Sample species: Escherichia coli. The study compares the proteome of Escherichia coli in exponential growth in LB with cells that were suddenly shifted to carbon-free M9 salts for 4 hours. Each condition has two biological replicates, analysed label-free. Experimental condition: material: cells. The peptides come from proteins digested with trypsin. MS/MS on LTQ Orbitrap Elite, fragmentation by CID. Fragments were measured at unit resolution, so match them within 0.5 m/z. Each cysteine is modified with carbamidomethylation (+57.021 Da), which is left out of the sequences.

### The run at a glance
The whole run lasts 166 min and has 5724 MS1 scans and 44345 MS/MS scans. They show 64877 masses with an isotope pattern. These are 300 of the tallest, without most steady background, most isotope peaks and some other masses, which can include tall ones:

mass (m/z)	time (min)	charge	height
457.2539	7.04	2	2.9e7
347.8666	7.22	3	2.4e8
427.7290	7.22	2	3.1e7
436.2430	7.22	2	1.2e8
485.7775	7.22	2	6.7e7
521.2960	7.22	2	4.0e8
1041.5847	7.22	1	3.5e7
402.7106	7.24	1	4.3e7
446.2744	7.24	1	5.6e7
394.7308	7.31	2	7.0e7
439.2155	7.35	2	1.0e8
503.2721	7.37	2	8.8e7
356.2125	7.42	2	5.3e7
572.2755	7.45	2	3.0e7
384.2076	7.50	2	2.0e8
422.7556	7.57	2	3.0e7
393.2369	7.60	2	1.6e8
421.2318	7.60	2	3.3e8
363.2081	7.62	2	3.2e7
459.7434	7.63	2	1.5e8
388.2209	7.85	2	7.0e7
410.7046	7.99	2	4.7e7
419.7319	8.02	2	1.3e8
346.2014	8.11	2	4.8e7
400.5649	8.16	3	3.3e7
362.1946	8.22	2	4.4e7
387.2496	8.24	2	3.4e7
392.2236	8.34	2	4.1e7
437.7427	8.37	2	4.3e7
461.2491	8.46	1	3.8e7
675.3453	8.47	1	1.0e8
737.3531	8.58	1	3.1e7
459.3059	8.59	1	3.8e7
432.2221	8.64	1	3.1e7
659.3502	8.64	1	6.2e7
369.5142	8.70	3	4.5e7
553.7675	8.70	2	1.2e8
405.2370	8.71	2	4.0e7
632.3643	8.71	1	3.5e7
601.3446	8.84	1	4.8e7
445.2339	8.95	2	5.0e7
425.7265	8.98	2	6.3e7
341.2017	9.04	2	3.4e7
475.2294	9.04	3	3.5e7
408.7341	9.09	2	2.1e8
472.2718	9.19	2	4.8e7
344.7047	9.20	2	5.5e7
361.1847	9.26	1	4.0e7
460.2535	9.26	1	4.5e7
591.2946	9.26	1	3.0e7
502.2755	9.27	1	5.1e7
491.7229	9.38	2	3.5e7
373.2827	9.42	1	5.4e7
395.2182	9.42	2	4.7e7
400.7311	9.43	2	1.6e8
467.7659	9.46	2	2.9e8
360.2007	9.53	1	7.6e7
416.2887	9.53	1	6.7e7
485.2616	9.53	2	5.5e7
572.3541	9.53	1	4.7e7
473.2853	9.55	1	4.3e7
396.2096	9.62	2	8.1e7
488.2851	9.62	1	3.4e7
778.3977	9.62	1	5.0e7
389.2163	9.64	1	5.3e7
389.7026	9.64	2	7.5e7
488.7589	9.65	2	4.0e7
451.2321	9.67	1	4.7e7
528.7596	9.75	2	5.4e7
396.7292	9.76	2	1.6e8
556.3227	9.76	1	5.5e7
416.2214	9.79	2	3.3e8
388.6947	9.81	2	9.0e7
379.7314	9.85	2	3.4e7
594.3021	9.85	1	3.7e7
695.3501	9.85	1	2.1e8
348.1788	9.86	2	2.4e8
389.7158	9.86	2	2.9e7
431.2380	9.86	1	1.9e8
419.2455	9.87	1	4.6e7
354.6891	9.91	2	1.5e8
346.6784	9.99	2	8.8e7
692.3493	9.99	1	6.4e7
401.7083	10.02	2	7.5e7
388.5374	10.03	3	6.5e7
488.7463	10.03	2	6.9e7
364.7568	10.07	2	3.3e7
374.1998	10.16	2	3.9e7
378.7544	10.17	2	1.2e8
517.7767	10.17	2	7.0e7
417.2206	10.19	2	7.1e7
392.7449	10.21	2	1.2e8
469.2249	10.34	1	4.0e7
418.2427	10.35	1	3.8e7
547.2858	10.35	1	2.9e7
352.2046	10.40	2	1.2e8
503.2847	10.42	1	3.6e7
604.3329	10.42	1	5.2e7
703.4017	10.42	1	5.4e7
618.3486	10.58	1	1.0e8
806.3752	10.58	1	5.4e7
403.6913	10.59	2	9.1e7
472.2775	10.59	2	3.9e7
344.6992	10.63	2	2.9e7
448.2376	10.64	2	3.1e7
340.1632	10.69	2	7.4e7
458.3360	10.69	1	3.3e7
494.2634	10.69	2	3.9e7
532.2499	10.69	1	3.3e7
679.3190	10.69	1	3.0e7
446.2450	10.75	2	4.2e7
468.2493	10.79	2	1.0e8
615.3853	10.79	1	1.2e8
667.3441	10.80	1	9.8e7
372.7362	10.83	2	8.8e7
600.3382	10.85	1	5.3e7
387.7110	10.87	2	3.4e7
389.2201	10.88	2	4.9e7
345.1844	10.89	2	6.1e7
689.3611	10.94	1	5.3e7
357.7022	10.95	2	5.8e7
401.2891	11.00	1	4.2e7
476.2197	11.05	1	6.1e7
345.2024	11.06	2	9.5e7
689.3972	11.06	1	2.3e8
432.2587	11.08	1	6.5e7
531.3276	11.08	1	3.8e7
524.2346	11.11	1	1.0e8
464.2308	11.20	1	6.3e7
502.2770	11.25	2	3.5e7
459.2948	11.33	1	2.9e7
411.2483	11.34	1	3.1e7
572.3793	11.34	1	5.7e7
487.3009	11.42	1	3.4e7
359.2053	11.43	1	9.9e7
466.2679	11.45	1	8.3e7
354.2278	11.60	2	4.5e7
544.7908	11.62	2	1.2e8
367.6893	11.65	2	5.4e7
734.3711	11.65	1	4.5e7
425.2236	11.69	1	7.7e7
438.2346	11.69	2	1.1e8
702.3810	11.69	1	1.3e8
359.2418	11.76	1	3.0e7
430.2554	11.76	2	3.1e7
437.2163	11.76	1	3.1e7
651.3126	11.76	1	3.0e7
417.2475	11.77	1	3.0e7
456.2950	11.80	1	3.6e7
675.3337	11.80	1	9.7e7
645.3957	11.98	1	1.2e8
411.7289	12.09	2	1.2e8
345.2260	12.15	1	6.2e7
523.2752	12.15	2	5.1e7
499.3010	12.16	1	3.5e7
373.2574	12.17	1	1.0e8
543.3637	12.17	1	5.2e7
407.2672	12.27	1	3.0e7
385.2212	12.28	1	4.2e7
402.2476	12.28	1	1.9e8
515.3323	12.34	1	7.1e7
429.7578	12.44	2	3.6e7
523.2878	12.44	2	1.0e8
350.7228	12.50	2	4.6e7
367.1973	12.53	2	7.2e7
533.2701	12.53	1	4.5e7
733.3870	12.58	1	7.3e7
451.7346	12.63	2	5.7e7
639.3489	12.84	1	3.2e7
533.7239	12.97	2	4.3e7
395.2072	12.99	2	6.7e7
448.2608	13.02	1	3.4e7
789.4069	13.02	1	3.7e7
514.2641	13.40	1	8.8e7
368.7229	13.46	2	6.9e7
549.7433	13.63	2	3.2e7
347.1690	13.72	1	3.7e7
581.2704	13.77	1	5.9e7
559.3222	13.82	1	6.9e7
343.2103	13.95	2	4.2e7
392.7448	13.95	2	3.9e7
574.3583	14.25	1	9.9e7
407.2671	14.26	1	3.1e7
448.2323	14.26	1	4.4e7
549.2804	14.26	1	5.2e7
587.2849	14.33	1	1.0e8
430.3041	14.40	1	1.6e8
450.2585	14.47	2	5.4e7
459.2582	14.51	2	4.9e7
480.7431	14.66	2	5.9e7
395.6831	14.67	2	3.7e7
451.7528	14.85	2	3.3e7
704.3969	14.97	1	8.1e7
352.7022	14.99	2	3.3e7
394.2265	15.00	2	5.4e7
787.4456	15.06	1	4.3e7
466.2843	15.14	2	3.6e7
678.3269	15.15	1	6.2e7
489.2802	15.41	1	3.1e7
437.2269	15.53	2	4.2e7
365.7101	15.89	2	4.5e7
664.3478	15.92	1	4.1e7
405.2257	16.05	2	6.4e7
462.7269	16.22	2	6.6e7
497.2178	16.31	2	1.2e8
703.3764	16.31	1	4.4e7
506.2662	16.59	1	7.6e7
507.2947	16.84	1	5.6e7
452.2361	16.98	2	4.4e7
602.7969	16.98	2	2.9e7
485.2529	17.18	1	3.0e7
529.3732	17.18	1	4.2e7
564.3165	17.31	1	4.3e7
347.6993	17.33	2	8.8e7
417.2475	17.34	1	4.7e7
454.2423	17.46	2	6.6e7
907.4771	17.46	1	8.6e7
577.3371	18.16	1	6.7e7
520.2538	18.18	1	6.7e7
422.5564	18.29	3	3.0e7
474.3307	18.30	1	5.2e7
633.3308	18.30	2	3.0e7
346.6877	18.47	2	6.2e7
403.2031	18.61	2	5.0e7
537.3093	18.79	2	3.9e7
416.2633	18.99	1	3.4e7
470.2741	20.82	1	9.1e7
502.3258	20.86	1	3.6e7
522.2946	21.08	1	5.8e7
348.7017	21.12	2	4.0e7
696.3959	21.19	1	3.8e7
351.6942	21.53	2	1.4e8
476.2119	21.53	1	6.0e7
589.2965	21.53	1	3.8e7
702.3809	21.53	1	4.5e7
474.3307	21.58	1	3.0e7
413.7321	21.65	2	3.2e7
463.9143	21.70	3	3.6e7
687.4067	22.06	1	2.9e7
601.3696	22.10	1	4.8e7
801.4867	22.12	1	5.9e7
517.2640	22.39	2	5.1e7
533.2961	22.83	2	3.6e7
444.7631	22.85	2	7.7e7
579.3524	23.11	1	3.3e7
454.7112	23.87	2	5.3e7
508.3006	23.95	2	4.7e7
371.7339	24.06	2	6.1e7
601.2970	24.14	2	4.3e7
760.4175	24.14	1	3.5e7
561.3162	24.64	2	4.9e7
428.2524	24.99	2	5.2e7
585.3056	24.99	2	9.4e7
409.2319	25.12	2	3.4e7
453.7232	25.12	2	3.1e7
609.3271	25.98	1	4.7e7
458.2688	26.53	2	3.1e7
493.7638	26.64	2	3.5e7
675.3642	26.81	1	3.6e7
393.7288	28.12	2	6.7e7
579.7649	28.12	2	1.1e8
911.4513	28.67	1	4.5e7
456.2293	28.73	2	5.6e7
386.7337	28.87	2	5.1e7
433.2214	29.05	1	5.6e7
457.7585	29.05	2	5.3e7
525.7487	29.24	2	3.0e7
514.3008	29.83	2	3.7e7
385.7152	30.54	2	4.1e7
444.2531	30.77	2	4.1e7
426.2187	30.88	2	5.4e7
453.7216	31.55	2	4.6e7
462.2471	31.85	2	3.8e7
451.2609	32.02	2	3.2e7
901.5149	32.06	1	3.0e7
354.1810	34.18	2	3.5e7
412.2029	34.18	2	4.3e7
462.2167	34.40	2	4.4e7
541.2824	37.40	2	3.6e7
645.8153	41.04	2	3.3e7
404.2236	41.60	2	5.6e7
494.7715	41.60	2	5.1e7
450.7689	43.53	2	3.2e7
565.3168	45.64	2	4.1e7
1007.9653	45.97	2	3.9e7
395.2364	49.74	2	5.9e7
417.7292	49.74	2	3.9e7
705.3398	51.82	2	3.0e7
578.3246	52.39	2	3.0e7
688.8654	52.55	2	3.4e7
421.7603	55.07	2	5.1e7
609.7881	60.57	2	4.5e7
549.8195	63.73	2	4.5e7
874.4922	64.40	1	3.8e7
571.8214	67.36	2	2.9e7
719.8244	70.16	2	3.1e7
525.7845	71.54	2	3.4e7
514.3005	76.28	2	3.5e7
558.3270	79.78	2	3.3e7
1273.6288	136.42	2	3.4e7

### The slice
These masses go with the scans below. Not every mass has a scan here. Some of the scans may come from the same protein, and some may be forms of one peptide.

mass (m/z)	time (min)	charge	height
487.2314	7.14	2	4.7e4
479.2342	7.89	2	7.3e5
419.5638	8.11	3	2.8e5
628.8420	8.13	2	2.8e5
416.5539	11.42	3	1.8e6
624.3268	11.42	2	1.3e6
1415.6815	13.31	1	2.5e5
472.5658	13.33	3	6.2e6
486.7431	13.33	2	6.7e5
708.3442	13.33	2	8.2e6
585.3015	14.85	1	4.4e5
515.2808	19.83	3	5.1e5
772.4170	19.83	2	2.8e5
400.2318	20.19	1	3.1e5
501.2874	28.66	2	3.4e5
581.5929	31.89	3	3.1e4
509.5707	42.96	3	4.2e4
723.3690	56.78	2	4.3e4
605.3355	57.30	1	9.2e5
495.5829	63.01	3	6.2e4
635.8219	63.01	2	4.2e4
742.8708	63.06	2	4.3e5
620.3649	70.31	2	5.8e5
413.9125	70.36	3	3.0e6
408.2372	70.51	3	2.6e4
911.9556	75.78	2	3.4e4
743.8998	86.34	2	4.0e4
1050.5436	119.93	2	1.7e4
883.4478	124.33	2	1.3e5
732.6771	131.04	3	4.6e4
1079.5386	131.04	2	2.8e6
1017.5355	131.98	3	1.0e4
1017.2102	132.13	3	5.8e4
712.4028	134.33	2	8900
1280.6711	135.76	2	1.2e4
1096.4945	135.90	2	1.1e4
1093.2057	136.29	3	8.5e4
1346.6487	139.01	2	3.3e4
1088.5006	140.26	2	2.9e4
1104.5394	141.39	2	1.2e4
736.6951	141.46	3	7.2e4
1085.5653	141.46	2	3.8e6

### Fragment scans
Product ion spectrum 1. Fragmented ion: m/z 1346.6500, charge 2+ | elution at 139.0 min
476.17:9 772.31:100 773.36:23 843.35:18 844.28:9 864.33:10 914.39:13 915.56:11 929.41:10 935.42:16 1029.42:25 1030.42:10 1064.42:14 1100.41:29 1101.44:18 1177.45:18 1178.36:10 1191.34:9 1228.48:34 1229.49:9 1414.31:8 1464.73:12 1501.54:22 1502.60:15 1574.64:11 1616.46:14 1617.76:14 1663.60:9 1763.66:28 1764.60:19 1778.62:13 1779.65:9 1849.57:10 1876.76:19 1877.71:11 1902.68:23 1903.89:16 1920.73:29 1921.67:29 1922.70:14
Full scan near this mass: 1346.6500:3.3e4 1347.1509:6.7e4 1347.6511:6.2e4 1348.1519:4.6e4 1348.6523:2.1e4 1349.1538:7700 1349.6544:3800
Peak identities: [(772.31, "y7"), (1228.48, "y13"), (1100.41, "y11"), (1920.73, "b20"), (1921.67, "b20 iso1"), (1763.66, "y18"), (1029.42, "y10"), (773.36, "y7 iso1"), (1501.54, "y16"), (1876.76, "y19"), (1764.60, "y18 iso1"), (1101.44, "y11 iso1"), (843.35, "y8"), (1502.60, "y16 iso1"), (1616.46, "y17"), (914.39, "y9"), (1778.62, "b18"), (1464.73, "b14"), (1877.71, "y19 iso1"), (1574.64, "b16-H2O"), (1030.42, "y10 iso1"), (929.41, "b9"), (1663.60, "b17"), (1779.65, "b18 iso1"), (844.28, "y8 iso1"), (476.17, "y4"), (1229.49, "y13 iso1")]
Candidate sequences: {"TQTGALIMIFDSADGAADAAPAQAEEK": 0.90}
Protein: Dihydrolipoyllysine-residue acetyltransferase component of pyruvate dehydrogenase complex (aceF, P06959)

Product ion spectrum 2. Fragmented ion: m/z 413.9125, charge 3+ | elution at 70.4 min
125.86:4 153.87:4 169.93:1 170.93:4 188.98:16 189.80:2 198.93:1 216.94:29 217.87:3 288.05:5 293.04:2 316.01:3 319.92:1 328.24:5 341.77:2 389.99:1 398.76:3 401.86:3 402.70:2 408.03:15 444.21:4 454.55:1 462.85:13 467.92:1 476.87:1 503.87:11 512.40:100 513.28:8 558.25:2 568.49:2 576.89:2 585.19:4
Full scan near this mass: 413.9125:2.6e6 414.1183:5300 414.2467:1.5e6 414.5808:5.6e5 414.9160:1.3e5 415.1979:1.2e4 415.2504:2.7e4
Peak identities: [(512.40, "y9++"), (216.94, "b2"), (188.98, "a2"), (408.03, "p-H2O+++"), (462.85, "y8++"), (503.87, "y9-NH3++"), (328.24, "y6++"), (444.21, "y4"), (585.19, "b5"), (316.01, "b3"), (398.76, "b7++"), (576.89, "y10++"), (558.25, "y5")]
Candidate sequences: {"SEVRLPNGVLR": 0.99}
Protein: Large ribosomal subunit protein bL9 (rplI, P0A7R3)

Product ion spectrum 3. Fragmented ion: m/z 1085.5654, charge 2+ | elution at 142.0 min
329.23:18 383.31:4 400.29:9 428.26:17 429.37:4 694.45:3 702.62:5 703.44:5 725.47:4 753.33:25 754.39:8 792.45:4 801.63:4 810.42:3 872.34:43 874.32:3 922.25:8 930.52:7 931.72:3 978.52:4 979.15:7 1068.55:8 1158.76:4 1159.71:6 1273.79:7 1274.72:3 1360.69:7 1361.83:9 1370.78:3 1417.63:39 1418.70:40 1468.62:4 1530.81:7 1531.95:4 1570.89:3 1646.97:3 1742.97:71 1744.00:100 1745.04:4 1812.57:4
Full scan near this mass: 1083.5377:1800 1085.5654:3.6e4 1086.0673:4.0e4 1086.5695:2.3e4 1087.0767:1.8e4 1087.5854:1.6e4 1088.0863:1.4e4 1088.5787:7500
Peak identities: [(1742.97, "y16"), (872.34, "y16++"), (1418.70, "y13 iso1"), (1417.63, "y13"), (753.33, "b7"), (329.23, "b3"), (428.26, "b4"), (400.29, "a4"), (754.39, "b7 iso1"), (1273.79, "y11"), (1360.69, "y12"), (1530.81, "y14"), (930.52, "y8"), (702.62, "y6"), (792.45, "b8-H2O"), (1158.76, "y10"), (429.37, "b4 iso1"), (801.63, "y7"), (1468.62, "b14"), (1531.95, "y14 iso1"), (978.52, "y18++"), (725.47, "a7"), (810.42, "b8"), (1274.72, "y11 iso1")]
Candidate sequences: {"DVNVPDIGSDEVEVTEILVK": 0.99}
Protein: Dihydrolipoyllysine-residue acetyltransferase component of pyruvate dehydrogenase complex (aceF, P06959)

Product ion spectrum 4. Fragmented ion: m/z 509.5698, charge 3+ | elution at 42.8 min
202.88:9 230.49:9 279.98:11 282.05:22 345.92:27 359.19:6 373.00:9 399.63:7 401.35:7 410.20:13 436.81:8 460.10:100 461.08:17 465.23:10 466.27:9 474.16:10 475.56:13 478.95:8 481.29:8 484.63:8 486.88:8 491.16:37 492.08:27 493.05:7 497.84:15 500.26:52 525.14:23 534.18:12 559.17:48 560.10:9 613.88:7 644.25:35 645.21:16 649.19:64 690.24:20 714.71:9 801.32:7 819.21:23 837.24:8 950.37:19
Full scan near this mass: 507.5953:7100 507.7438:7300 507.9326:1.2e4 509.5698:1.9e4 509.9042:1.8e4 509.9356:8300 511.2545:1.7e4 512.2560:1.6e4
Peak identities: [(460.10, "y4"), (649.19, "y11++"), (559.17, "y5"), (819.21, "y7 or b7-H2O"), (525.14, "b9-H2O++"), (690.24, "y6"), (461.08, "y4 iso1"), (410.20, "y7++ or b7-H2O++"), (475.56, "b8-H2O++"), (534.18, "b9++"), (230.49, "y4++"), (560.10, "y5 iso1"), (837.24, "b7"), (484.63, "b8++"), (801.32, "y7-H2O"), (359.19, "b3")]
Candidate sequences: {"ETKGYEEMVNNGR": 0.99}
Protein: Protein GlcG (glcG, P0AEQ1)

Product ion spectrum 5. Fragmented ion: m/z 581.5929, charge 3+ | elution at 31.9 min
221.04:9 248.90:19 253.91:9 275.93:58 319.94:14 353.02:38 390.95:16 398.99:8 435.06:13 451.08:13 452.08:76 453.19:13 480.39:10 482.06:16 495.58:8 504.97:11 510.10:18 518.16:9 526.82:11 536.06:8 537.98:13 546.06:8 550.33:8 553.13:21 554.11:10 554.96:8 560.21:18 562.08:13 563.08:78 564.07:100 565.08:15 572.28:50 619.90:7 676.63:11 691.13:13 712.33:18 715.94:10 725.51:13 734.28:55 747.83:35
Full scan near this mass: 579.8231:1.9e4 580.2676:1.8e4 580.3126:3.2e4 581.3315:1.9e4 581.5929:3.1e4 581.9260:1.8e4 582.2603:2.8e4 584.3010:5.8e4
Peak identities: [(275.93, "y2"), (734.28, "b12++"), (747.83, "y12++"), (248.90, "b2"), (712.33, "y11++"), (390.95, "y3 or b4"), (319.94, "b3"), (691.13, "y5"), (537.98, "b5"), (526.82, "b9++"), (504.97, "y4"), (676.63, "y10++ or b11++"), (619.90, "b10++")]
Candidate sequences: {"(-17.03)-QHAAM(+15.99)EKEQWNDTR": 0.99}
Protein: UPF0482 protein YnfB (ynfB, P76170)

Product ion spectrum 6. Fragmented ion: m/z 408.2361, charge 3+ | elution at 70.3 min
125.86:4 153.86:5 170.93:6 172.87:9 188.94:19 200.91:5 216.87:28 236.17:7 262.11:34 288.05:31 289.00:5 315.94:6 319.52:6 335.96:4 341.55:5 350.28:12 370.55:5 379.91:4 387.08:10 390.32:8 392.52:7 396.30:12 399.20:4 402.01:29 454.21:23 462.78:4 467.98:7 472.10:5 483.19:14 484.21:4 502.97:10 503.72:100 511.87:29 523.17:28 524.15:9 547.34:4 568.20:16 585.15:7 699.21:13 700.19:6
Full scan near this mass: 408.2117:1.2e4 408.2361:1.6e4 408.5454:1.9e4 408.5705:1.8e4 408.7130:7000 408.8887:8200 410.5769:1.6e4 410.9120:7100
Compared with scan 2, the neutral mass is about 17.03 Da lighter. The peaks in common include that scan's b2, b3 and b5. Shifted by that mass, divided by the ion's charge: scan 2's b7++ to 390.32, y6++ to 319.52, y9++ to 503.72, y10++ to 568.20.
Peak identities: [(503.72, "y9++"), (288.05, "y2"), (216.87, "b2"), (454.21, "y8++ or b4-H2O"), (188.94, "a2"), (568.20, "y10++"), (387.08, "y3"), (390.32, "b7++"), (585.15, "b5"), (319.52, "y6++"), (315.94, "b3"), (341.55, "b6++"), (472.10, "b4")]
Candidate sequences: {"SEVRLPN(-17.03)GVLR": 0.75, "other": 0.25}
Protein: Large ribosomal subunit protein bL9 (rplI, P0A7R3), if the peptide is right

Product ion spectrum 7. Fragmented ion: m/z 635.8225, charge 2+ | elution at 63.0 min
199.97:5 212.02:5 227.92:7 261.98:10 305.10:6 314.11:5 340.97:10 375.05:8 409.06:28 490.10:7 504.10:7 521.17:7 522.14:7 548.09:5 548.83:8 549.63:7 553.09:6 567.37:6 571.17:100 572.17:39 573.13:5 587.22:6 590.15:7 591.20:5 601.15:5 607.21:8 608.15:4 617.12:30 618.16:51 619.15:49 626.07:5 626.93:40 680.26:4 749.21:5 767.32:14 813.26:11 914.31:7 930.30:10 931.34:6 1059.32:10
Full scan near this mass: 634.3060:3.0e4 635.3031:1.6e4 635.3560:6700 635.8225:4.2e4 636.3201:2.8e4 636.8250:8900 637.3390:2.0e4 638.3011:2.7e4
Peak identities: [(626.93, "p-H2O++"), (767.32, "y6"), (1059.32, "y8"), (930.30, "y7"), (340.97, "b3"), (375.05, "y6-H2O++"), (504.10, "b4"), (931.34, "y7 iso1"), (587.22, "y9++"), (749.21, "y6-H2O"), (212.02, "b2"), (680.26, "y5")]
Candidate sequences: {"PNEYSIYKEK": 0.99}
Protein: D-alanyl-D-alanine carboxypeptidase DacA (dacA, P0AEB4)

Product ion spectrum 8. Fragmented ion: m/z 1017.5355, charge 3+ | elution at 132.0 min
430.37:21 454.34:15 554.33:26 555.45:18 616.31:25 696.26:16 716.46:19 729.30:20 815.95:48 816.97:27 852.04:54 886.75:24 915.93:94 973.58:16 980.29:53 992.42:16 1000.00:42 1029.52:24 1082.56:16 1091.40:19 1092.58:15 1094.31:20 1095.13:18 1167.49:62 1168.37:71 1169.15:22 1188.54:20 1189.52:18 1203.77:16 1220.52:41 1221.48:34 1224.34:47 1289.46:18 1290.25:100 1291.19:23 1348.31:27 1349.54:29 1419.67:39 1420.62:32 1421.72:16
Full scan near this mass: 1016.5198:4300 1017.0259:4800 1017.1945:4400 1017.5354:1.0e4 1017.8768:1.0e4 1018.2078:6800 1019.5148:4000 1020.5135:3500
Peak identities: [(915.93, "y21++"), (1167.49, "y25++"), (980.29, "y22++"), (815.95, "y18++"), (1224.34, "y26++"), (1220.52, "b11"), (1419.67, "b14"), (1221.48, "b11 iso1"), (1420.62, "b14 iso1"), (554.33, "y6"), (1029.52, "y23++"), (886.75, "y20++"), (1094.31, "y24++"), (716.46, "b7"), (1091.40, "b10"), (1289.46, "y27++"), (992.42, "b9"), (696.26, "y8"), (1092.58, "b10 iso1"), (454.34, "b5-H2O")]
Candidate sequences: {"TGSLIMIFEVEGAAPAAAPAKQEAAAPAPAAK picked at isotope +1": 0.40, "TGSLIMIFEVEGAAPAAAPAKQ(+0.98)EAAAPAPAAK": 0.25, "other": 0.35}
The 1 Da shift has two readings: isotope or deamidation.
Protein: Dihydrolipoyllysine-residue acetyltransferase component of pyruvate dehydrogenase complex (aceF, P06959), if the peptide is right

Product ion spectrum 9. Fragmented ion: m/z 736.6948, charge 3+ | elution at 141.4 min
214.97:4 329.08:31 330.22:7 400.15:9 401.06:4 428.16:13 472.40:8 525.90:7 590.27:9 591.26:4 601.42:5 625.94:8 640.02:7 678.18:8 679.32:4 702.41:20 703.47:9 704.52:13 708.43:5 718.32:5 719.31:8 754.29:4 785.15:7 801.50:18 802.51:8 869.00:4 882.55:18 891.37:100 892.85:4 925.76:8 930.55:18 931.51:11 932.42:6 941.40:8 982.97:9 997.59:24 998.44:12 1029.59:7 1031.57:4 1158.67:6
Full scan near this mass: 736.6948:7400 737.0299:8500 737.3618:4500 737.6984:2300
Relative to scan 3, this peptide measures about 37.95 Da heavier. Recurring here: that scan's b3, b4, y6, y7, y8 and y10. Moved by the same mass, divided by the ion's charge: scan 3's y16++ to 891.37, y18++ to 997.59.
Peak identities: [(891.37, "y16++"), (329.08, "b3"), (997.59, "y18++"), (702.41, "y6"), (930.55, "y8"), (801.50, "y7"), (428.16, "b4"), (704.52, "b13++"), (931.51, "y8 iso1"), (590.27, "b11++"), (703.47, "y6 iso1"), (400.15, "a4"), (719.31, "y13-H2O++"), (802.51, "y7 iso1"), (472.40, "y4"), (525.90, "b10++"), (1029.59, "y9"), (640.02, "b12++"), (785.15, "y14++"), (1158.67, "y10"), (601.42, "y5"), (754.29, "b14++"), (1031.57, "b19++"), (869.00, "b16++"), (214.97, "b2")]
Candidate sequences: {"DVNVPDIGSDEVEVTEILVK + a calcium ion in place of two protons (+37.947 Da) (site open)": 0.90}
Protein: Dihydrolipoyllysine-residue acetyltransferase component of pyruvate dehydrogenase complex (aceF, P06959)

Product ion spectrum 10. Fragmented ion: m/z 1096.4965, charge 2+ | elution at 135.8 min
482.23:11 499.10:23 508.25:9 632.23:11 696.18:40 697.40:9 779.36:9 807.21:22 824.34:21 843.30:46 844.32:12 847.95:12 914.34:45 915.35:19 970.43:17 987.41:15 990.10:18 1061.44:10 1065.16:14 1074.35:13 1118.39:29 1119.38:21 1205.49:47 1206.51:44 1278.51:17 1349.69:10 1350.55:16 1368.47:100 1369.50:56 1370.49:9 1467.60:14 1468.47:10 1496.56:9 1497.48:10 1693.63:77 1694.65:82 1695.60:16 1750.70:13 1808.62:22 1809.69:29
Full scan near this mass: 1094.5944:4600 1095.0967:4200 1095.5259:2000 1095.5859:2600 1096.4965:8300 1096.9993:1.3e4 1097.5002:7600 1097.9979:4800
Peak identities: [(1368.47, "y12"), (1694.65, "y15 iso1"), (1693.63, "y15"), (1369.50, "y12 iso1"), (1205.49, "y11"), (843.30, "y7"), (914.34, "y8"), (1206.51, "y11 iso1"), (696.18, "y6"), (1118.39, "y10"), (1809.69, "y16 iso1"), (499.10, "b5"), (1808.62, "y16"), (807.21, "b8-NH3"), (824.34, "b8"), (1119.38, "y10 iso1"), (915.35, "y8 iso1"), (990.10, "y18++"), (1278.51, "b12"), (970.43, "b9-NH3"), (1350.55, "y12-H2O"), (987.41, "b9"), (1467.60, "y13"), (1074.35, "b10"), (844.32, "y7 iso1"), (482.23, "b5-NH3"), (1497.48, "b14 iso1"), (1349.69, "b13"), (1468.47, "y13 iso1"), (1061.44, "y9"), (1496.56, "b14"), (508.25, "y4")]
Candidate sequences: {"NVGIDPEVYSGFAFGMGM(+15.99)ER": 0.75, "NVGIDPEVYSGFAFGM(+15.99)GMER": 0.20}
The site of the modification is ambiguous.
Protein: Phenylalanine--tRNA ligase alpha subunit (pheS, P08312)

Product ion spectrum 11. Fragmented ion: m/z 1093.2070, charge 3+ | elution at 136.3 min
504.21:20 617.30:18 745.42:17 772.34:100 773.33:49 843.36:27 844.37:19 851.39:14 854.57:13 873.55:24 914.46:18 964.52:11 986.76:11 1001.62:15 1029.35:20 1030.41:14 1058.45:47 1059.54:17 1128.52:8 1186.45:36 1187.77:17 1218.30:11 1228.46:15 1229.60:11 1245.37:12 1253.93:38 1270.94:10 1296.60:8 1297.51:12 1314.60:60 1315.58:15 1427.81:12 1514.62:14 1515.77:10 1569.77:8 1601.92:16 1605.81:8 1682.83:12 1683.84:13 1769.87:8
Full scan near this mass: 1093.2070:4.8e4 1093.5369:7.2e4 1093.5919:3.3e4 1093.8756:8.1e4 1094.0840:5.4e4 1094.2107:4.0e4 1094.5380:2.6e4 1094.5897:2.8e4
Against scan 1, the neutral mass is about 585.31 Da heavier. The peaks in common include that scan's y7, y8, y9, y10 and y13. Moved by the same mass: scan 1's b9 to 1514.62 (b15 here).
Peak identities: [(772.34, "y7"), (773.33, "y7 iso1"), (1253.93, "b26++"), (843.36, "y8"), (873.55, "y18-H2O++"), (1029.35, "y10"), (844.37, "y8 iso1"), (914.46, "y9"), (1228.46, "y13"), (1514.62, "b15"), (1030.41, "y10 iso1"), (1218.30, "b25++"), (1229.60, "y13 iso1"), (1515.77, "b15 iso1"), (1296.60, "y26++")]
Candidate sequences: {"VSVGDKTQTGALIMIFDSADGAADAAPAQAEEK": 0.90}
Protein: Dihydrolipoyllysine-residue acetyltransferase component of pyruvate dehydrogenase complex (aceF, P06959)

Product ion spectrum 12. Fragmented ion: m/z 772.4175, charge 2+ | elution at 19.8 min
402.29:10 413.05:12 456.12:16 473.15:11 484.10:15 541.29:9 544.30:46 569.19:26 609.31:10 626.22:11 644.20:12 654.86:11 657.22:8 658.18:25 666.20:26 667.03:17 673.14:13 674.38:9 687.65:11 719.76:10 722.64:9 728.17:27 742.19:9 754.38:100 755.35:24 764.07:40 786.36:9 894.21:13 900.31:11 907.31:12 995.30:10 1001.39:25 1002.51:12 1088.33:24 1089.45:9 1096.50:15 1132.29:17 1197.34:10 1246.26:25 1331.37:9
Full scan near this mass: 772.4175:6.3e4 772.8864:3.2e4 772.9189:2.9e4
Peak identities: [(544.30, "y5"), (764.07, "p-NH3++"), (666.20, "y12++"), (1001.39, "y9"), (658.18, "y6"), (1088.33, "y10"), (456.12, "b4"), (644.20, "b6"), (1002.51, "y9 iso1"), (900.31, "y8"), (626.22, "b6-H2O"), (473.15, "y4"), (609.31, "y11++"), (402.29, "y3"), (786.36, "y7"), (1089.45, "y10 iso1")]
Candidate sequences: {"VINESTNQNAAVKR": 0.99}
Protein: Protein translocase subunit SecF (secF, P0AG95)

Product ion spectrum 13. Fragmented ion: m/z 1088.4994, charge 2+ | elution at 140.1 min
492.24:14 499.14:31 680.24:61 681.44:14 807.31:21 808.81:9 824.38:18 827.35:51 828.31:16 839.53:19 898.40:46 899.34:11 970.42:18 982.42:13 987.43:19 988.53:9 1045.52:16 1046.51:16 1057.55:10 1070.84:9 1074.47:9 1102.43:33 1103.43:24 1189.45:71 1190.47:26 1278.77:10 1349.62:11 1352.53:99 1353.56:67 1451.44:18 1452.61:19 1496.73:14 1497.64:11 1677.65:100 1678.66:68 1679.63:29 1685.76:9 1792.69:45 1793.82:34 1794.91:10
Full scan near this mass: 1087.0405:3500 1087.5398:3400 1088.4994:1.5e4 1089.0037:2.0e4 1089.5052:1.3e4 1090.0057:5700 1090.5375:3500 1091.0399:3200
Peak identities: [(1677.65, "y15"), (1352.53, "y12"), (1189.45, "y11"), (1678.66, "y15 iso1"), (1353.56, "y12 iso1"), (680.24, "y6"), (827.35, "y7"), (898.40, "y8"), (1792.69, "y16"), (1793.82, "y16 iso1"), (1102.43, "y10"), (499.14, "b5"), (1190.47, "y11 iso1"), (1103.43, "y10 iso1"), (807.31, "b8-NH3"), (987.43, "b9"), (839.53, "y15++"), (970.42, "b9-NH3"), (824.38, "b8"), (828.31, "y7 iso1"), (1045.52, "y9"), (492.24, "y4"), (1496.73, "b14"), (982.42, "y18++"), (1349.62, "b13"), (1497.64, "b14 iso1"), (899.34, "y8 iso1"), (988.53, "b9 iso1"), (1074.47, "b10")]
Candidate sequences: {"NVGIDPEVYSGFAFGMGMER": 0.99}
Protein: Phenylalanine--tRNA ligase alpha subunit (pheS, P08312)

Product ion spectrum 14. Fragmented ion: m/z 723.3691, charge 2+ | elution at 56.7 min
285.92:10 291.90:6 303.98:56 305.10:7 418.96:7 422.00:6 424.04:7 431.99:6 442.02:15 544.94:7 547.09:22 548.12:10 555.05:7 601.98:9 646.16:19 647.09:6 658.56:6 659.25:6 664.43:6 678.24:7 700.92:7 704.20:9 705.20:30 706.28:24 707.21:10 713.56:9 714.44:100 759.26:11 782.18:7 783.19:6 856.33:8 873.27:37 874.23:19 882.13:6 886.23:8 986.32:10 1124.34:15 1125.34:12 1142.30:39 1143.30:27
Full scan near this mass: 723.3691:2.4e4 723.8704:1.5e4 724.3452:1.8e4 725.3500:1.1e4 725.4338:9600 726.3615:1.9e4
Peak identities: [(714.44, "p-H2O++"), (303.98, "y2"), (1142.30, "b10"), (873.27, "y7"), (1143.30, "b10 iso1"), (547.09, "y4"), (646.16, "y5"), (874.23, "y7 iso1"), (442.02, "b4-H2O"), (1124.34, "b10-H2O"), (759.26, "y6"), (986.32, "y8"), (285.92, "y2-H2O"), (548.12, "y4 iso1"), (601.98, "y10++"), (856.33, "y7-NH3"), (544.94, "a5"), (418.96, "y3"), (782.18, "b7-H2O"), (555.05, "b5-H2O"), (431.99, "a4"), (647.09, "y5 iso1"), (882.13, "b8-NH3")]
Candidate sequences: {"ENDTINLVKDER": 0.99}
Protein: Transcriptional regulatory protein YpdB (ypdB, P0AE40)

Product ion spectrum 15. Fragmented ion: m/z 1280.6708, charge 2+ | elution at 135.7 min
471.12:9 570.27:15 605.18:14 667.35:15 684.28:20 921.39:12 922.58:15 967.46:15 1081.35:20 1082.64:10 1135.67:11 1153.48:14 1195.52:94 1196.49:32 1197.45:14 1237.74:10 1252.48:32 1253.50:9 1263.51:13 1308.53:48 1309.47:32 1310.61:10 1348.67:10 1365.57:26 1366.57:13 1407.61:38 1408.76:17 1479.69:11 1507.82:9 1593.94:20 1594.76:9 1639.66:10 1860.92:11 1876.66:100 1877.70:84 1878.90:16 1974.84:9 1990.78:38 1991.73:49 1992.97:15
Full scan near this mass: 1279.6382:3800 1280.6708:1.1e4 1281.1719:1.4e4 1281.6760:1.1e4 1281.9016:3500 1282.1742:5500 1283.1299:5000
Peak identities: [(1876.66, "y18"), (1195.52, "y11"), (1877.70, "y18 iso1"), (1991.73, "y19 iso1"), (1308.53, "y12"), (1990.78, "y19"), (1407.61, "y13"), (1196.49, "y11 iso1"), (1252.48, "b13"), (1309.47, "y12 iso1"), (1365.57, "b14"), (1081.35, "y10"), (1593.94, "y15"), (684.28, "b7"), (1408.76, "y13 iso1"), (967.46, "b10"), (570.27, "b6"), (667.35, "b7-NH3"), (605.18, "y5"), (1153.48, "b12"), (1366.57, "b14 iso1"), (921.39, "y9"), (1479.69, "b15"), (1639.66, "b16"), (1348.67, "b14-NH3"), (1253.50, "b13 iso1"), (471.12, "b5"), (1594.76, "y15 iso1")]
Candidate sequences: {"AASQLVNPGESVVINCGSTAFLLGR": 0.90}
Protein: HTH-type transcriptional regulator UlaR (ulaR, P0A9W2)

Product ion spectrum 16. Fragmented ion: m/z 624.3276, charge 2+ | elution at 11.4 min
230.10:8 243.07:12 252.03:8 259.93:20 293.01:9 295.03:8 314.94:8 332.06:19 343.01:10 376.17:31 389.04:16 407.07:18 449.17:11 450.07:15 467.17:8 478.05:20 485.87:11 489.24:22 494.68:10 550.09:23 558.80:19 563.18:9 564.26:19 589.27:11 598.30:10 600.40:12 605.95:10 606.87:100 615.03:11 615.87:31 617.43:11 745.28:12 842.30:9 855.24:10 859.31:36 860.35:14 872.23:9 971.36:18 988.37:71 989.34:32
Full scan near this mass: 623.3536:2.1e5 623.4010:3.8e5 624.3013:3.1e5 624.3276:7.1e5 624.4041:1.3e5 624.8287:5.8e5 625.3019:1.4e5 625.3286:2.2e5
Peak identities: [(988.37, "y8"), (859.31, "y7"), (989.34, "y8 iso1"), (376.17, "y3"), (489.24, "y4"), (259.93, "b2"), (558.80, "y9++"), (971.36, "y8-NH3"), (389.04, "b3"), (860.35, "y7 iso1"), (243.07, "b2-NH3"), (745.28, "y6"), (615.03, "p-H2O++"), (617.43, "y5"), (485.87, "b4-NH3 or y8-H2O++"), (494.68, "y8++"), (855.24, "b7-NH3"), (842.30, "y7-NH3"), (872.23, "b7")]
Candidate sequences: {"MQENQQITKK": 0.99}
Protein: tRNA-cytidine(32) 2-sulfurtransferase (ttcA, Q8X8Q5)

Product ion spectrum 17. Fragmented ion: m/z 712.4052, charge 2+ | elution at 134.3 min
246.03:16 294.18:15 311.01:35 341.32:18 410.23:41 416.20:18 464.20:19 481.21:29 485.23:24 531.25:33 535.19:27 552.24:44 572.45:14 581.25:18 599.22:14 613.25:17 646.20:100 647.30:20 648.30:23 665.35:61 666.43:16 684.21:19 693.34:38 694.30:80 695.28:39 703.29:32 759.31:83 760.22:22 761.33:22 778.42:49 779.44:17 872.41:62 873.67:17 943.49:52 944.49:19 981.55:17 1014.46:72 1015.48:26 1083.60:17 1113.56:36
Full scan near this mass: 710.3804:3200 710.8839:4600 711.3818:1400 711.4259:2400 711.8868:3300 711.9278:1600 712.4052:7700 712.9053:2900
Peak identities: [(646.20, "y6"), (759.31, "y7"), (1014.46, "y10"), (872.41, "y8"), (665.35, "b7"), (943.49, "y9"), (778.42, "b8"), (552.24, "b6"), (410.23, "b4"), (1113.56, "y11"), (311.01, "b3"), (531.25, "y5"), (703.29, "p-H2O++"), (481.21, "b5"), (535.19, "b6-NH3"), (1015.48, "y10 iso1"), (648.30, "b7-NH3"), (760.22, "y7 iso1"), (944.49, "y9 iso1"), (464.20, "b5-NH3"), (416.20, "y4"), (779.44, "b8 iso1"), (246.03, "y2"), (666.43, "b7 iso1"), (294.18, "b3-NH3")]
Candidate sequences: {"NPVVAALLDDGLAR": 0.99}
Protein: Ribosomal RNA small subunit methyltransferase J (rsmJ, P68568)

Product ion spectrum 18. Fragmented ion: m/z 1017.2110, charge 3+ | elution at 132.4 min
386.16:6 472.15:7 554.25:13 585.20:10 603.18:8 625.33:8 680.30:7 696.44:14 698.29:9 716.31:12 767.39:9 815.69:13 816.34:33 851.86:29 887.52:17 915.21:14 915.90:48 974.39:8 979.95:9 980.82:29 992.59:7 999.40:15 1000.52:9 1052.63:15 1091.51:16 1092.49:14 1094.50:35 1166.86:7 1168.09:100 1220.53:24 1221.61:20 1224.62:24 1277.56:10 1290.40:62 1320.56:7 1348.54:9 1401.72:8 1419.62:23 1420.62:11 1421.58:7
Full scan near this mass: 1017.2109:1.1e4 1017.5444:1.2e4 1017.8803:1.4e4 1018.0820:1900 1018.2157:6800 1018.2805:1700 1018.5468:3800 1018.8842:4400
Peak identities: [(1168.09, "y25++"), (915.90, "y21++"), (1094.50, "y24++"), (816.34, "y18++ or y26+++"), (851.86, "y19++"), (1224.62, "y26++"), (1220.53, "b11"), (1419.62, "b14"), (1221.61, "b11 iso1"), (1091.51, "b10"), (1092.49, "b10 iso1"), (696.44, "y8 or y15++"), (554.25, "y6"), (716.31, "b7"), (1420.62, "b14 iso1"), (1277.56, "b12"), (585.20, "b6-H2O"), (979.95, "y22++"), (698.29, "b7-H2O"), (1348.54, "b13"), (767.39, "y9"), (625.33, "y7"), (603.18, "b6"), (1401.72, "b14-H2O"), (974.39, "b9-H2O"), (1320.56, "y14"), (992.59, "b9"), (472.15, "b5"), (386.16, "y4")]
Candidate sequences: {"TGSLIMIFEVEGAAPAAAPAKQEAAAPAPAAK": 0.99}
Protein: Dihydrolipoyllysine-residue acetyltransferase component of pyruvate dehydrogenase complex (aceF, P06959)

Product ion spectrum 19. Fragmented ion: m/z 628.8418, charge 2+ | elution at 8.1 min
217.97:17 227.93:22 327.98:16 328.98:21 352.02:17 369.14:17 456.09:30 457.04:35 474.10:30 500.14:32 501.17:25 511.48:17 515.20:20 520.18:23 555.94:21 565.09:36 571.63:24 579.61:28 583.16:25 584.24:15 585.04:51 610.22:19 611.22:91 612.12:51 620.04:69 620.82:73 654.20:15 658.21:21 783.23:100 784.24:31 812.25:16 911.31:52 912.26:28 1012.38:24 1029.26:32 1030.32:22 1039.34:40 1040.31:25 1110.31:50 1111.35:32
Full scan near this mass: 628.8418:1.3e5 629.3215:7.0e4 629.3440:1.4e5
Peak identities: [(783.23, "b7"), (620.04, "p-H2O++"), (911.31, "b8"), (1110.31, "b10"), (1039.34, "b9"), (457.04, "y4-NH3"), (1111.35, "b10 iso1"), (1029.26, "y9"), (784.24, "b7 iso1"), (456.09, "y4-H2O or b8++"), (474.10, "y4"), (912.26, "b8 iso1"), (579.61, "y10++"), (1040.31, "b9 iso1"), (583.16, "b5"), (1012.38, "y9-NH3"), (520.18, "b9++"), (227.93, "b2"), (1030.32, "y9 iso1"), (328.98, "y3-NH3"), (515.20, "y9++"), (217.97, "y2"), (812.25, "y7-H2O"), (327.98, "y3-H2O or b6++"), (654.20, "b6")]
Candidate sequences: {"VQAQRAEQQAK": 0.99}
Protein: RNA chaperone ProQ (proQ, P45577)

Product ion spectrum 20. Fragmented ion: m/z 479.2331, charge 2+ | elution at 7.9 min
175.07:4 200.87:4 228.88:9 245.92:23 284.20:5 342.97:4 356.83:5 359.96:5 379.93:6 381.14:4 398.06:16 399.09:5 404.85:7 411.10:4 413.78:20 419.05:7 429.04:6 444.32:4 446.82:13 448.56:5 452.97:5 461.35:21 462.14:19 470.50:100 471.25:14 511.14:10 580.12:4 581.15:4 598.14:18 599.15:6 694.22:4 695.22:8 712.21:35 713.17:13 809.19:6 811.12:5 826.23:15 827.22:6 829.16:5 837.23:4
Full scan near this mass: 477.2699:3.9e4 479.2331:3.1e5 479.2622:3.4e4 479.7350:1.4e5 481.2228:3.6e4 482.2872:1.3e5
Peak identities: [(470.50, "p-H2O++"), (712.21, "y6"), (245.92, "b2"), (413.78, "y7++"), (598.14, "y5"), (398.06, "y3"), (826.23, "y7"), (713.17, "y6 iso1"), (511.14, "y4"), (228.88, "b2-NH3"), (695.22, "y6-NH3"), (419.05, "a4"), (827.22, "y7 iso1"), (599.15, "y5 iso1"), (429.04, "b4-H2O"), (809.19, "y7-NH3"), (399.09, "y3 iso1"), (811.12, "b7"), (359.96, "b3"), (694.22, "y6-H2O"), (581.15, "y5-NH3"), (342.97, "b3-NH3"), (580.12, "y5-H2O")]
Candidate sequences: {"MNNSINHK": 0.99}
Protein: Adenine deaminase (ade, P31441)

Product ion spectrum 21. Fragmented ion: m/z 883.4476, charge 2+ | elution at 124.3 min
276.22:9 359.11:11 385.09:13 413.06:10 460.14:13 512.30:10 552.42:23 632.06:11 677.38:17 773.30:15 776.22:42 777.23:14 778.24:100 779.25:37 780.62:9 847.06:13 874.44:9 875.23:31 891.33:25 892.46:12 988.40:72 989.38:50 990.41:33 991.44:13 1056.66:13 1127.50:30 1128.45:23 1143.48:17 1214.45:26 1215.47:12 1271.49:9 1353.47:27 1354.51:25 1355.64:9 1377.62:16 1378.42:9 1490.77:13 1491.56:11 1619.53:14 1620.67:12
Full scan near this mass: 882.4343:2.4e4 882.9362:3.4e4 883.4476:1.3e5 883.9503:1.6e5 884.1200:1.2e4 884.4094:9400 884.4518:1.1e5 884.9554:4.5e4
Peak identities: [(778.24, "y6"), (988.40, "b9"), (989.38, "b9 iso1"), (776.22, "b7"), (779.25, "y6 iso1"), (990.41, "y8"), (875.23, "b8"), (1127.50, "y9"), (1353.47, "y11"), (1214.45, "b11"), (1354.51, "y11 iso1"), (891.33, "y7"), (1128.45, "y9 iso1"), (677.38, "y11++"), (1377.62, "b12"), (777.23, "b7 iso1"), (1619.53, "b14"), (385.09, "a4"), (991.44, "y8 iso1"), (1215.47, "b11 iso1"), (892.46, "y7 iso1"), (1620.67, "b14 iso1"), (413.06, "b4"), (276.22, "y2"), (874.44, "p-H2O++")]
Candidate sequences: {"(-17.03)-QPGFPEHVLPEYLEK": 0.99}
Protein: tRNA-cytidine(32) 2-sulfurtransferase (ttcA, Q8X8Q5)

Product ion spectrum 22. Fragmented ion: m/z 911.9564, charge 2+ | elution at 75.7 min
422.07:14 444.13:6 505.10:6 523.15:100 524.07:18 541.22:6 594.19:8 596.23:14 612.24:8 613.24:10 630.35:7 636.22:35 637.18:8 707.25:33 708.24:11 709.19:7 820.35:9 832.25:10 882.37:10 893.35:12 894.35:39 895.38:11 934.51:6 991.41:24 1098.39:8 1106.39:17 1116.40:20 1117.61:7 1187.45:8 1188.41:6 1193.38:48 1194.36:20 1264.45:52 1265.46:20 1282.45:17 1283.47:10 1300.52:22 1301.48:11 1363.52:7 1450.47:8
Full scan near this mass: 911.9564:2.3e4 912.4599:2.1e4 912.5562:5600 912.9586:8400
Peak identities: [(523.15, "y4"), (1264.45, "y12"), (1193.38, "y11"), (636.22, "y5"), (707.25, "y6"), (991.41, "y9"), (1300.52, "b14"), (1265.46, "y12 iso1"), (1116.40, "b12"), (1194.36, "y11 iso1"), (524.07, "y4 iso1"), (1282.45, "b14-H2O"), (1106.39, "y10"), (422.07, "y3"), (1301.48, "b14 iso1"), (708.24, "y6 iso1"), (613.24, "b7-NH3"), (832.25, "b9"), (1283.47, "b14-H2O iso1"), (820.35, "y7"), (1098.39, "b12-H2O"), (637.18, "y5 iso1"), (1187.45, "b13"), (1450.47, "y14"), (612.24, "b7-H2O"), (1363.52, "y13"), (630.35, "b7"), (505.10, "y4-H2O"), (541.22, "b6-H2O"), (934.51, "y8"), (1188.41, "b13 iso1")]
Candidate sequences: {"VTTASVASDGNLAITCSR": 0.99}
Protein: Protein/nucleic acid deglycase 3 (yajL, Q46948)

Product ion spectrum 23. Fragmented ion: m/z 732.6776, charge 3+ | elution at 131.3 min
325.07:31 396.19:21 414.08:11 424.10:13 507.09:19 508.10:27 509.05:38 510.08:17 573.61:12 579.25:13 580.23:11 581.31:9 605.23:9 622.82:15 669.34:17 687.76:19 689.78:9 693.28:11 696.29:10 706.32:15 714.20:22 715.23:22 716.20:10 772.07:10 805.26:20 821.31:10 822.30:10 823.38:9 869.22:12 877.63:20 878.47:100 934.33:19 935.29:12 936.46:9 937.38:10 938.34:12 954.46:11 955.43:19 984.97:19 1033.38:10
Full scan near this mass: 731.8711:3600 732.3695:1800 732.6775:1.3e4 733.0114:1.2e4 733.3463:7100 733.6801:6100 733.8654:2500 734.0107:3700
Peak identities: [(509.05, "b10-H2O++"), (325.07, "b3-H2O"), (805.26, "y7 or b7"), (934.33, "y8"), (706.32, "y6"), (622.82, "b12-H2O++"), (424.10, "b4-H2O"), (935.29, "y8 iso1"), (1033.38, "y9"), (696.29, "y13++ or b13++"), (605.23, "y5")]
Candidate sequences: {"EVNVPDIGGDEVEVTEVMVK with a calcium ion in place of two protons (+37.947 Da) (unlocalised)": 0.40, "other": 0.60}
Protein: Dihydrolipoyllysine-residue acetyltransferase component of pyruvate dehydrogenase complex (aceF, P06959), if the peptide is right

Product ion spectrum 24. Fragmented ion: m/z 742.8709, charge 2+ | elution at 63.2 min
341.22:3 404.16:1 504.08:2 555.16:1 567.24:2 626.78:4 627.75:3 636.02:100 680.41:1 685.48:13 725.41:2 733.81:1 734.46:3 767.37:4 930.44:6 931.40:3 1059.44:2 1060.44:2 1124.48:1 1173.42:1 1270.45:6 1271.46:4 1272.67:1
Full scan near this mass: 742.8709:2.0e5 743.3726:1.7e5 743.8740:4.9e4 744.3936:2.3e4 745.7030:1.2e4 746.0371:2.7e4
Against scan 7, this peptide measures about 214.10 Da heavier. Shared peaks include that scan's y5, y6, y7 and y8. Shifted by that mass: scan 7's b3 to 555.16 (b5 here).
Peak identities: [(636.02, "y10++"), (685.48, "y11++"), (930.44, "y7"), (1270.45, "y10"), (1271.46, "y10 iso1"), (626.78, "y10-H2O++"), (767.37, "y6"), (931.40, "y7 iso1"), (567.24, "y4"), (1059.44, "y8"), (1060.44, "y8 iso1"), (680.41, "y5"), (404.16, "y3"), (555.16, "b5")]
Candidate sequences: {"DVPNEYSIYKEK": 0.99}
Protein: D-alanyl-D-alanine carboxypeptidase DacA (dacA, P0AEB4)

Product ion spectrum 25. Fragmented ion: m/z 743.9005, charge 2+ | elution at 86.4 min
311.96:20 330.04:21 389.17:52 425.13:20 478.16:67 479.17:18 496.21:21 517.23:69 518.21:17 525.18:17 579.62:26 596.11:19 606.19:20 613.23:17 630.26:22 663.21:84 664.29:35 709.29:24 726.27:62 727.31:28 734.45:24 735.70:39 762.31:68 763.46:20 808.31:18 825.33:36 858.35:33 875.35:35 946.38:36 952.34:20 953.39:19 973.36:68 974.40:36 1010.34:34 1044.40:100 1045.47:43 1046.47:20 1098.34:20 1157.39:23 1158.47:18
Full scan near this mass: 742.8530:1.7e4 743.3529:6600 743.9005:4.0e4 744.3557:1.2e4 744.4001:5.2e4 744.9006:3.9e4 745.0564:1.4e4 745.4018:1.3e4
Peak identities: [(1044.40, "y9"), (517.23, "y4"), (973.36, "y8"), (389.17, "y3"), (1045.47, "y9 iso1"), (974.40, "y8 iso1"), (858.35, "y7"), (1157.39, "y10"), (630.26, "y5"), (330.04, "b3"), (496.21, "b5-H2O"), (425.13, "b4-H2O"), (952.34, "b9-H2O"), (1098.34, "b10"), (311.96, "b3-H2O"), (1158.47, "y10 iso1"), (613.23, "y5-NH3"), (518.21, "y4 iso1")]
Candidate sequences: {"ESIIADNNIQTLR": 0.99}
Protein: DNA polymerase III subunit tau (dnaX, P06710)

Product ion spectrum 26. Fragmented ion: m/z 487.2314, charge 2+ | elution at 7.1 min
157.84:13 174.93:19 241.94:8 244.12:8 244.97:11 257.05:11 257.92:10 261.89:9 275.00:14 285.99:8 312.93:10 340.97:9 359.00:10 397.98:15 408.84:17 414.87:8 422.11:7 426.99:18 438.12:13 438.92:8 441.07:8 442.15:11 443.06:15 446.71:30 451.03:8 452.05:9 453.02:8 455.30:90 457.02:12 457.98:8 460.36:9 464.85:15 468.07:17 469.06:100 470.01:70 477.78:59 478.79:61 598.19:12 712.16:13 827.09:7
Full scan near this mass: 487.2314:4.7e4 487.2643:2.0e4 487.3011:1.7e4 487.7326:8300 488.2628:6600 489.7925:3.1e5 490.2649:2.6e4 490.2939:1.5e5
Compared with scan 20, this peptide measures about 16.00 Da heavier. Recurring here: scan 20's y3, y5 and y6. Shifted by that mass: that scan's b2 to 261.89, b7 to 827.09.
Peak identities: [(477.78, "p-H2O++"), (397.98, "y3"), (712.16, "y6"), (598.19, "y5"), (244.97, "b2-NH3"), (359.00, "b3-NH3"), (261.89, "b2"), (827.09, "b7")]
Candidate sequences: {"M(+15.99)NNSINHK": 0.99}
Protein: Adenine deaminase (ade, P31441)

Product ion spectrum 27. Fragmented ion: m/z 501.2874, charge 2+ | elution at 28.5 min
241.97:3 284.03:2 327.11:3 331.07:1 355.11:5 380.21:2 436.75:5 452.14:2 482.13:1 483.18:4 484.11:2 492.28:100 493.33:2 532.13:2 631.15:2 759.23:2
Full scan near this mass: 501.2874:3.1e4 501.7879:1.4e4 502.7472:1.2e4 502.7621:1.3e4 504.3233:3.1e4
Peak identities: [(492.28, "p-H2O++"), (436.75, "y8++"), (532.13, "y5"), (631.15, "y6"), (380.21, "y7++"), (452.14, "b4-H2O")]
Candidate sequences: {"EIKVNVGDK": 0.50, "ELKVNVGDK": 0.50}
These differ only by I and L, which have the same mass.
Protein: Dihydrolipoyllysine-residue acetyltransferase component of pyruvate dehydrogenase complex (aceF, P06959)

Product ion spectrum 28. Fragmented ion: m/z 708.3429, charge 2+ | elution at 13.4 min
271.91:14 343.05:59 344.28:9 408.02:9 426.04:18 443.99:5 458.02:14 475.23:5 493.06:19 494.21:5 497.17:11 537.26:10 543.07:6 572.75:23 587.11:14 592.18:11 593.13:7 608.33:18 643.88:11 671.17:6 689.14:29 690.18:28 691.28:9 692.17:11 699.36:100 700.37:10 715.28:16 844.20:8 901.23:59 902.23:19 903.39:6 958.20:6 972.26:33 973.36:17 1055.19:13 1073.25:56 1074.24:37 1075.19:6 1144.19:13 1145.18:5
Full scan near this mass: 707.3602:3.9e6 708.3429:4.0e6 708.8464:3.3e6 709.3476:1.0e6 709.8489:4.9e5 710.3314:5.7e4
Peak identities: [(699.36, "p-H2O++"), (343.05, "y3 or b4"), (901.23, "y8"), (1073.25, "y10 or b11"), (972.26, "y9"), (572.75, "y11++ or b12++"), (902.23, "y8 iso1"), (608.33, "y12++"), (426.04, "b5-H2O"), (973.36, "y9 iso1"), (715.28, "y6"), (271.91, "b3 or y2"), (587.11, "y5"), (458.02, "y4"), (1055.19, "b11-H2O or y10-H2O"), (1144.19, "b12 or y11"), (643.88, "y13++"), (497.17, "b6-H2O"), (537.26, "y10++ or b11++"), (844.20, "y7"), (958.20, "b10"), (443.99, "b5")]
Candidate sequences: {"EAAATAGEKEDAPR": 0.99}
Protein: RNA chaperone ProQ (proQ, P45577)

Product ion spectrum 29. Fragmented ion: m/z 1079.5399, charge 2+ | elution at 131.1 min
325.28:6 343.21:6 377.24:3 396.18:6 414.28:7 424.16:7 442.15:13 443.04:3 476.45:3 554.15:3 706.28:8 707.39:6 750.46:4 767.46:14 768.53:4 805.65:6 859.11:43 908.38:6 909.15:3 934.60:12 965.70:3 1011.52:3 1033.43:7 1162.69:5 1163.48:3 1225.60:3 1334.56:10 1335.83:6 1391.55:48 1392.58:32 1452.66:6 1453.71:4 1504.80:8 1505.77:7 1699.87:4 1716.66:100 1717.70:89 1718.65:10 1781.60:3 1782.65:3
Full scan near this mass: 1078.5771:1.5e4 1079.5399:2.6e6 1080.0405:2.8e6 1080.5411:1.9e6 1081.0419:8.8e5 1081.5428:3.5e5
Peak identities: [(1716.66, "y16"), (1717.70, "y16 iso1"), (1391.55, "y13"), (859.11, "y16++"), (1392.58, "y13 iso1"), (767.46, "b7"), (442.15, "b4"), (934.60, "y8"), (1334.56, "y12"), (1504.80, "y14"), (706.28, "y6"), (1505.77, "y14 iso1"), (1033.43, "y9"), (424.16, "b4-H2O"), (414.28, "a4"), (325.28, "b3-H2O"), (343.21, "b3"), (908.38, "y17++"), (1452.66, "b14"), (805.65, "y7"), (1162.69, "y10"), (750.46, "b7-NH3"), (768.53, "b7 iso1"), (1453.71, "b14 iso1"), (1699.87, "y16-NH3"), (377.24, "y3"), (1782.65, "b17 iso1"), (1781.60, "b17"), (443.04, "b4 iso1"), (476.45, "y4"), (965.70, "y18++")]
Candidate sequences: {"EVNVPDIGGDEVEVTEVMVK": 0.99}
Protein: Dihydrolipoyllysine-residue acetyltransferase component of pyruvate dehydrogenase complex (aceF, P06959)

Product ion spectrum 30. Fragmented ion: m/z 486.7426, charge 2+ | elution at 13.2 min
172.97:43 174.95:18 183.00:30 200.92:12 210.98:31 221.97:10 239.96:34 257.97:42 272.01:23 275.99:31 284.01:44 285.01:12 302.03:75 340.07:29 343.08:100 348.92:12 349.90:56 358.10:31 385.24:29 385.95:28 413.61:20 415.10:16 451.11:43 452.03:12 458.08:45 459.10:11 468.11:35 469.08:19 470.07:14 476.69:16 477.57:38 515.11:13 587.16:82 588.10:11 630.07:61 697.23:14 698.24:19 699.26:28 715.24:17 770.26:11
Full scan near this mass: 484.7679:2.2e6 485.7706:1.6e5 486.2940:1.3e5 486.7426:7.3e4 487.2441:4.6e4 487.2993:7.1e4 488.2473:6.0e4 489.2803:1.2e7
Relative to scan 28, this peptide measures about 443.20 Da lighter. The two peak together, so the shorter may have broken off the longer in the ion source. The peaks in common include that scan's y4, y5 and y6. Moved by the same mass: that scan's b10 to 515.11 (b5 here).
Peak identities: [(343.08, "y3"), (587.16, "y5"), (630.07, "b6"), (458.08, "y4"), (451.11, "y8++"), (257.97, "b3"), (477.57, "p-H2O++"), (239.96, "b3-H2O"), (358.10, "y6++"), (385.95, "b4"), (272.01, "y2"), (698.24, "y6-NH3"), (174.95, "y1"), (715.24, "y6"), (697.23, "y6-H2O"), (515.11, "b5"), (459.10, "y4 iso1"), (588.10, "y5 iso1"), (770.26, "a8")]
Candidate sequences: {"AGEKEDAPR": 0.99}
Protein: RNA chaperone ProQ (proQ, P45577)

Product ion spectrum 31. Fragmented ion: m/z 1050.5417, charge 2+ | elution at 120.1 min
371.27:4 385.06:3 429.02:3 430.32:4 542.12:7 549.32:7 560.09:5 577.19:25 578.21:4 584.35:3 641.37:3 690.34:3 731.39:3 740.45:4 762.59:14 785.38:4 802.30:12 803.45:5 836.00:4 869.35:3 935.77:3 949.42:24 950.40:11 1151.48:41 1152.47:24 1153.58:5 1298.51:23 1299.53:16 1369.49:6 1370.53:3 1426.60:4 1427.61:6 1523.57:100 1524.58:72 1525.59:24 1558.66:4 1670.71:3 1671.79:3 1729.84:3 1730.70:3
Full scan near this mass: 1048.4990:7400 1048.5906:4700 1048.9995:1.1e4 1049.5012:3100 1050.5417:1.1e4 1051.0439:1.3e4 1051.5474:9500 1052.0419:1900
Peak identities: [(1523.57, "y15"), (1524.58, "y15 iso1"), (1151.48, "y11"), (577.19, "b5"), (1152.47, "y11 iso1"), (949.42, "b9"), (1298.51, "y12"), (1299.53, "y12 iso1"), (762.59, "y15++"), (802.30, "b8"), (950.40, "b9 iso1"), (542.12, "y5"), (549.32, "a5"), (1369.49, "y13"), (560.09, "b5-NH3"), (803.45, "b8 iso1"), (785.38, "b8-NH3"), (578.21, "b5 iso1"), (836.00, "y16++"), (740.45, "y7"), (430.32, "b4"), (371.27, "y3"), (1426.60, "y14"), (1558.66, "b15"), (641.37, "y6"), (731.39, "b7"), (1670.71, "y16"), (1370.53, "y13 iso1"), (1671.79, "y16 iso1"), (869.35, "y8"), (1729.84, "b17"), (1730.70, "b17 iso1")]
Candidate sequences: {"VMQAFPGAFPNAEVVGNPVR": 0.99}
Protein: UDP-N-acetylglucosamine--N-acetylmuramyl-(pentapeptide) pyrophosphoryl-undecaprenol N-acetylglucosamine transferase (murG, Q8X9Y8)

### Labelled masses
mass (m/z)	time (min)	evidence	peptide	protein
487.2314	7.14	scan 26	M(+15.99)NNSINHK	ade
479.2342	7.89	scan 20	MNNSINHK	ade
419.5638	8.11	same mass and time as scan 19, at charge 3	VQAQRAEQQAK	proQ
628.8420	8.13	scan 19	VQAQRAEQQAK	proQ
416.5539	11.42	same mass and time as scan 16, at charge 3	MQENQQITKK	ttcA
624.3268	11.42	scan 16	MQENQQITKK	ttcA
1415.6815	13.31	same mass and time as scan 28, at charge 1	EAAATAGEKEDAPR	proQ
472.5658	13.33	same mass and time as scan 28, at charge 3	EAAATAGEKEDAPR	proQ
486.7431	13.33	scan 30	AGEKEDAPR	proQ
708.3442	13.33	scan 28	EAAATAGEKEDAPR	proQ
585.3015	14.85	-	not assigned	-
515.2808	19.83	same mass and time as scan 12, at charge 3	VINESTNQNAAVKR	secF
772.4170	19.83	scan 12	VINESTNQNAAVKR	secF
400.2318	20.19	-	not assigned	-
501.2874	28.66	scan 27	EIKVNVGDK (I or L uncertain)	aceF
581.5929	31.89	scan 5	(-17.03)-QHAAM(+15.99)EKEQWNDTR	ynfB
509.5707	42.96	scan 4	ETKGYEEMVNNGR	glcG
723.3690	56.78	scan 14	ENDTINLVKDER	ypdB
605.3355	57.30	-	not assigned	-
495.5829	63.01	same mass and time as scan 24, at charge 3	DVPNEYSIYKEK	dacA
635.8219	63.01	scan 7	PNEYSIYKEK	dacA
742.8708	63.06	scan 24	DVPNEYSIYKEK	dacA
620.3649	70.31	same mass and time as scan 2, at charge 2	SEVRLPNGVLR	rplI
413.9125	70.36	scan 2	SEVRLPNGVLR	rplI
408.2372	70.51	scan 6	SEVRLPN(-17.03)GVLR (uncertain)	rplI, if the peptide is right
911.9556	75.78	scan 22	VTTASVASDGNLAITCSR	yajL
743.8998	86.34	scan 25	ESIIADNNIQTLR	dnaX
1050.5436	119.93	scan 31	VMQAFPGAFPNAEVVGNPVR	murG
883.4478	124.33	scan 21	(-17.03)-QPGFPEHVLPEYLEK	ttcA
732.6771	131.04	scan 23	EVNVPDIGGDEVEVTEVMVK plus a calcium ion in place of two protons (+37.947 Da), site not determined (only a guess)	aceF, if the peptide is right
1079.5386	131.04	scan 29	EVNVPDIGGDEVEVTEVMVK	aceF
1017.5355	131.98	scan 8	TGSLIMIFEVEGAAPAAAPAKQEAAAPAPAAK picked at isotope +1 (only a guess)	aceF, if the peptide is right
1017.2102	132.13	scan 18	TGSLIMIFEVEGAAPAAAPAKQEAAAPAPAAK	aceF
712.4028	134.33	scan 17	NPVVAALLDDGLAR	rsmJ
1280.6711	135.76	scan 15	AASQLVNPGESVVINCGSTAFLLGR	ulaR
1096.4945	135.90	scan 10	NVGIDPEVYSGFAFGMGM(+15.99)ER (site uncertain)	pheS
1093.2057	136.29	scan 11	VSVGDKTQTGALIMIFDSADGAADAAPAQAEEK	aceF
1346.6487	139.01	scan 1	TQTGALIMIFDSADGAADAAPAQAEEK	aceF
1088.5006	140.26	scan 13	NVGIDPEVYSGFAFGMGMER	pheS
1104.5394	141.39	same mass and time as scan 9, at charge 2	DVNVPDIGSDEVEVTEILVK with a calcium ion in place of two protons (+37.947 Da); the site is not settled	aceF
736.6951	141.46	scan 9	DVNVPDIGSDEVEVTEILVK and a calcium ion in place of two protons (+37.947 Da), position not fixed by the fragments	aceF
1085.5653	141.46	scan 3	DVNVPDIGSDEVEVTEILVK	aceF

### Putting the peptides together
- Scans 1, 3, 9, 11, 18, 27 and 29: 6 peptides of Dihydrolipoyllysine-residue acetyltransferase component of pyruvate dehydrogenase complex (aceF, P06959). These scans cover residues 59-91, 107-126, 159-167, 208-227 and 271-302 of its 630 residues. Scans 8 and 23 may belong here too.
- Scans 7 and 24: 2 peptides of D-alanyl-D-alanine carboxypeptidase DacA (dacA, P0AEB4). These scans cover residues 204-215 of its 403 residues.
- Scans 16 and 21: 2 peptides of tRNA-cytidine(32) 2-sulfurtransferase (ttcA, Q8X8Q5). These scans cover residues 1-10 and 81-95 of its 311 residues.
- Scans 19, 28 and 30: 3 peptides of RNA chaperone ProQ (proQ, P45577). These scans cover residues 110-120 and 123-136 of its 232 residues.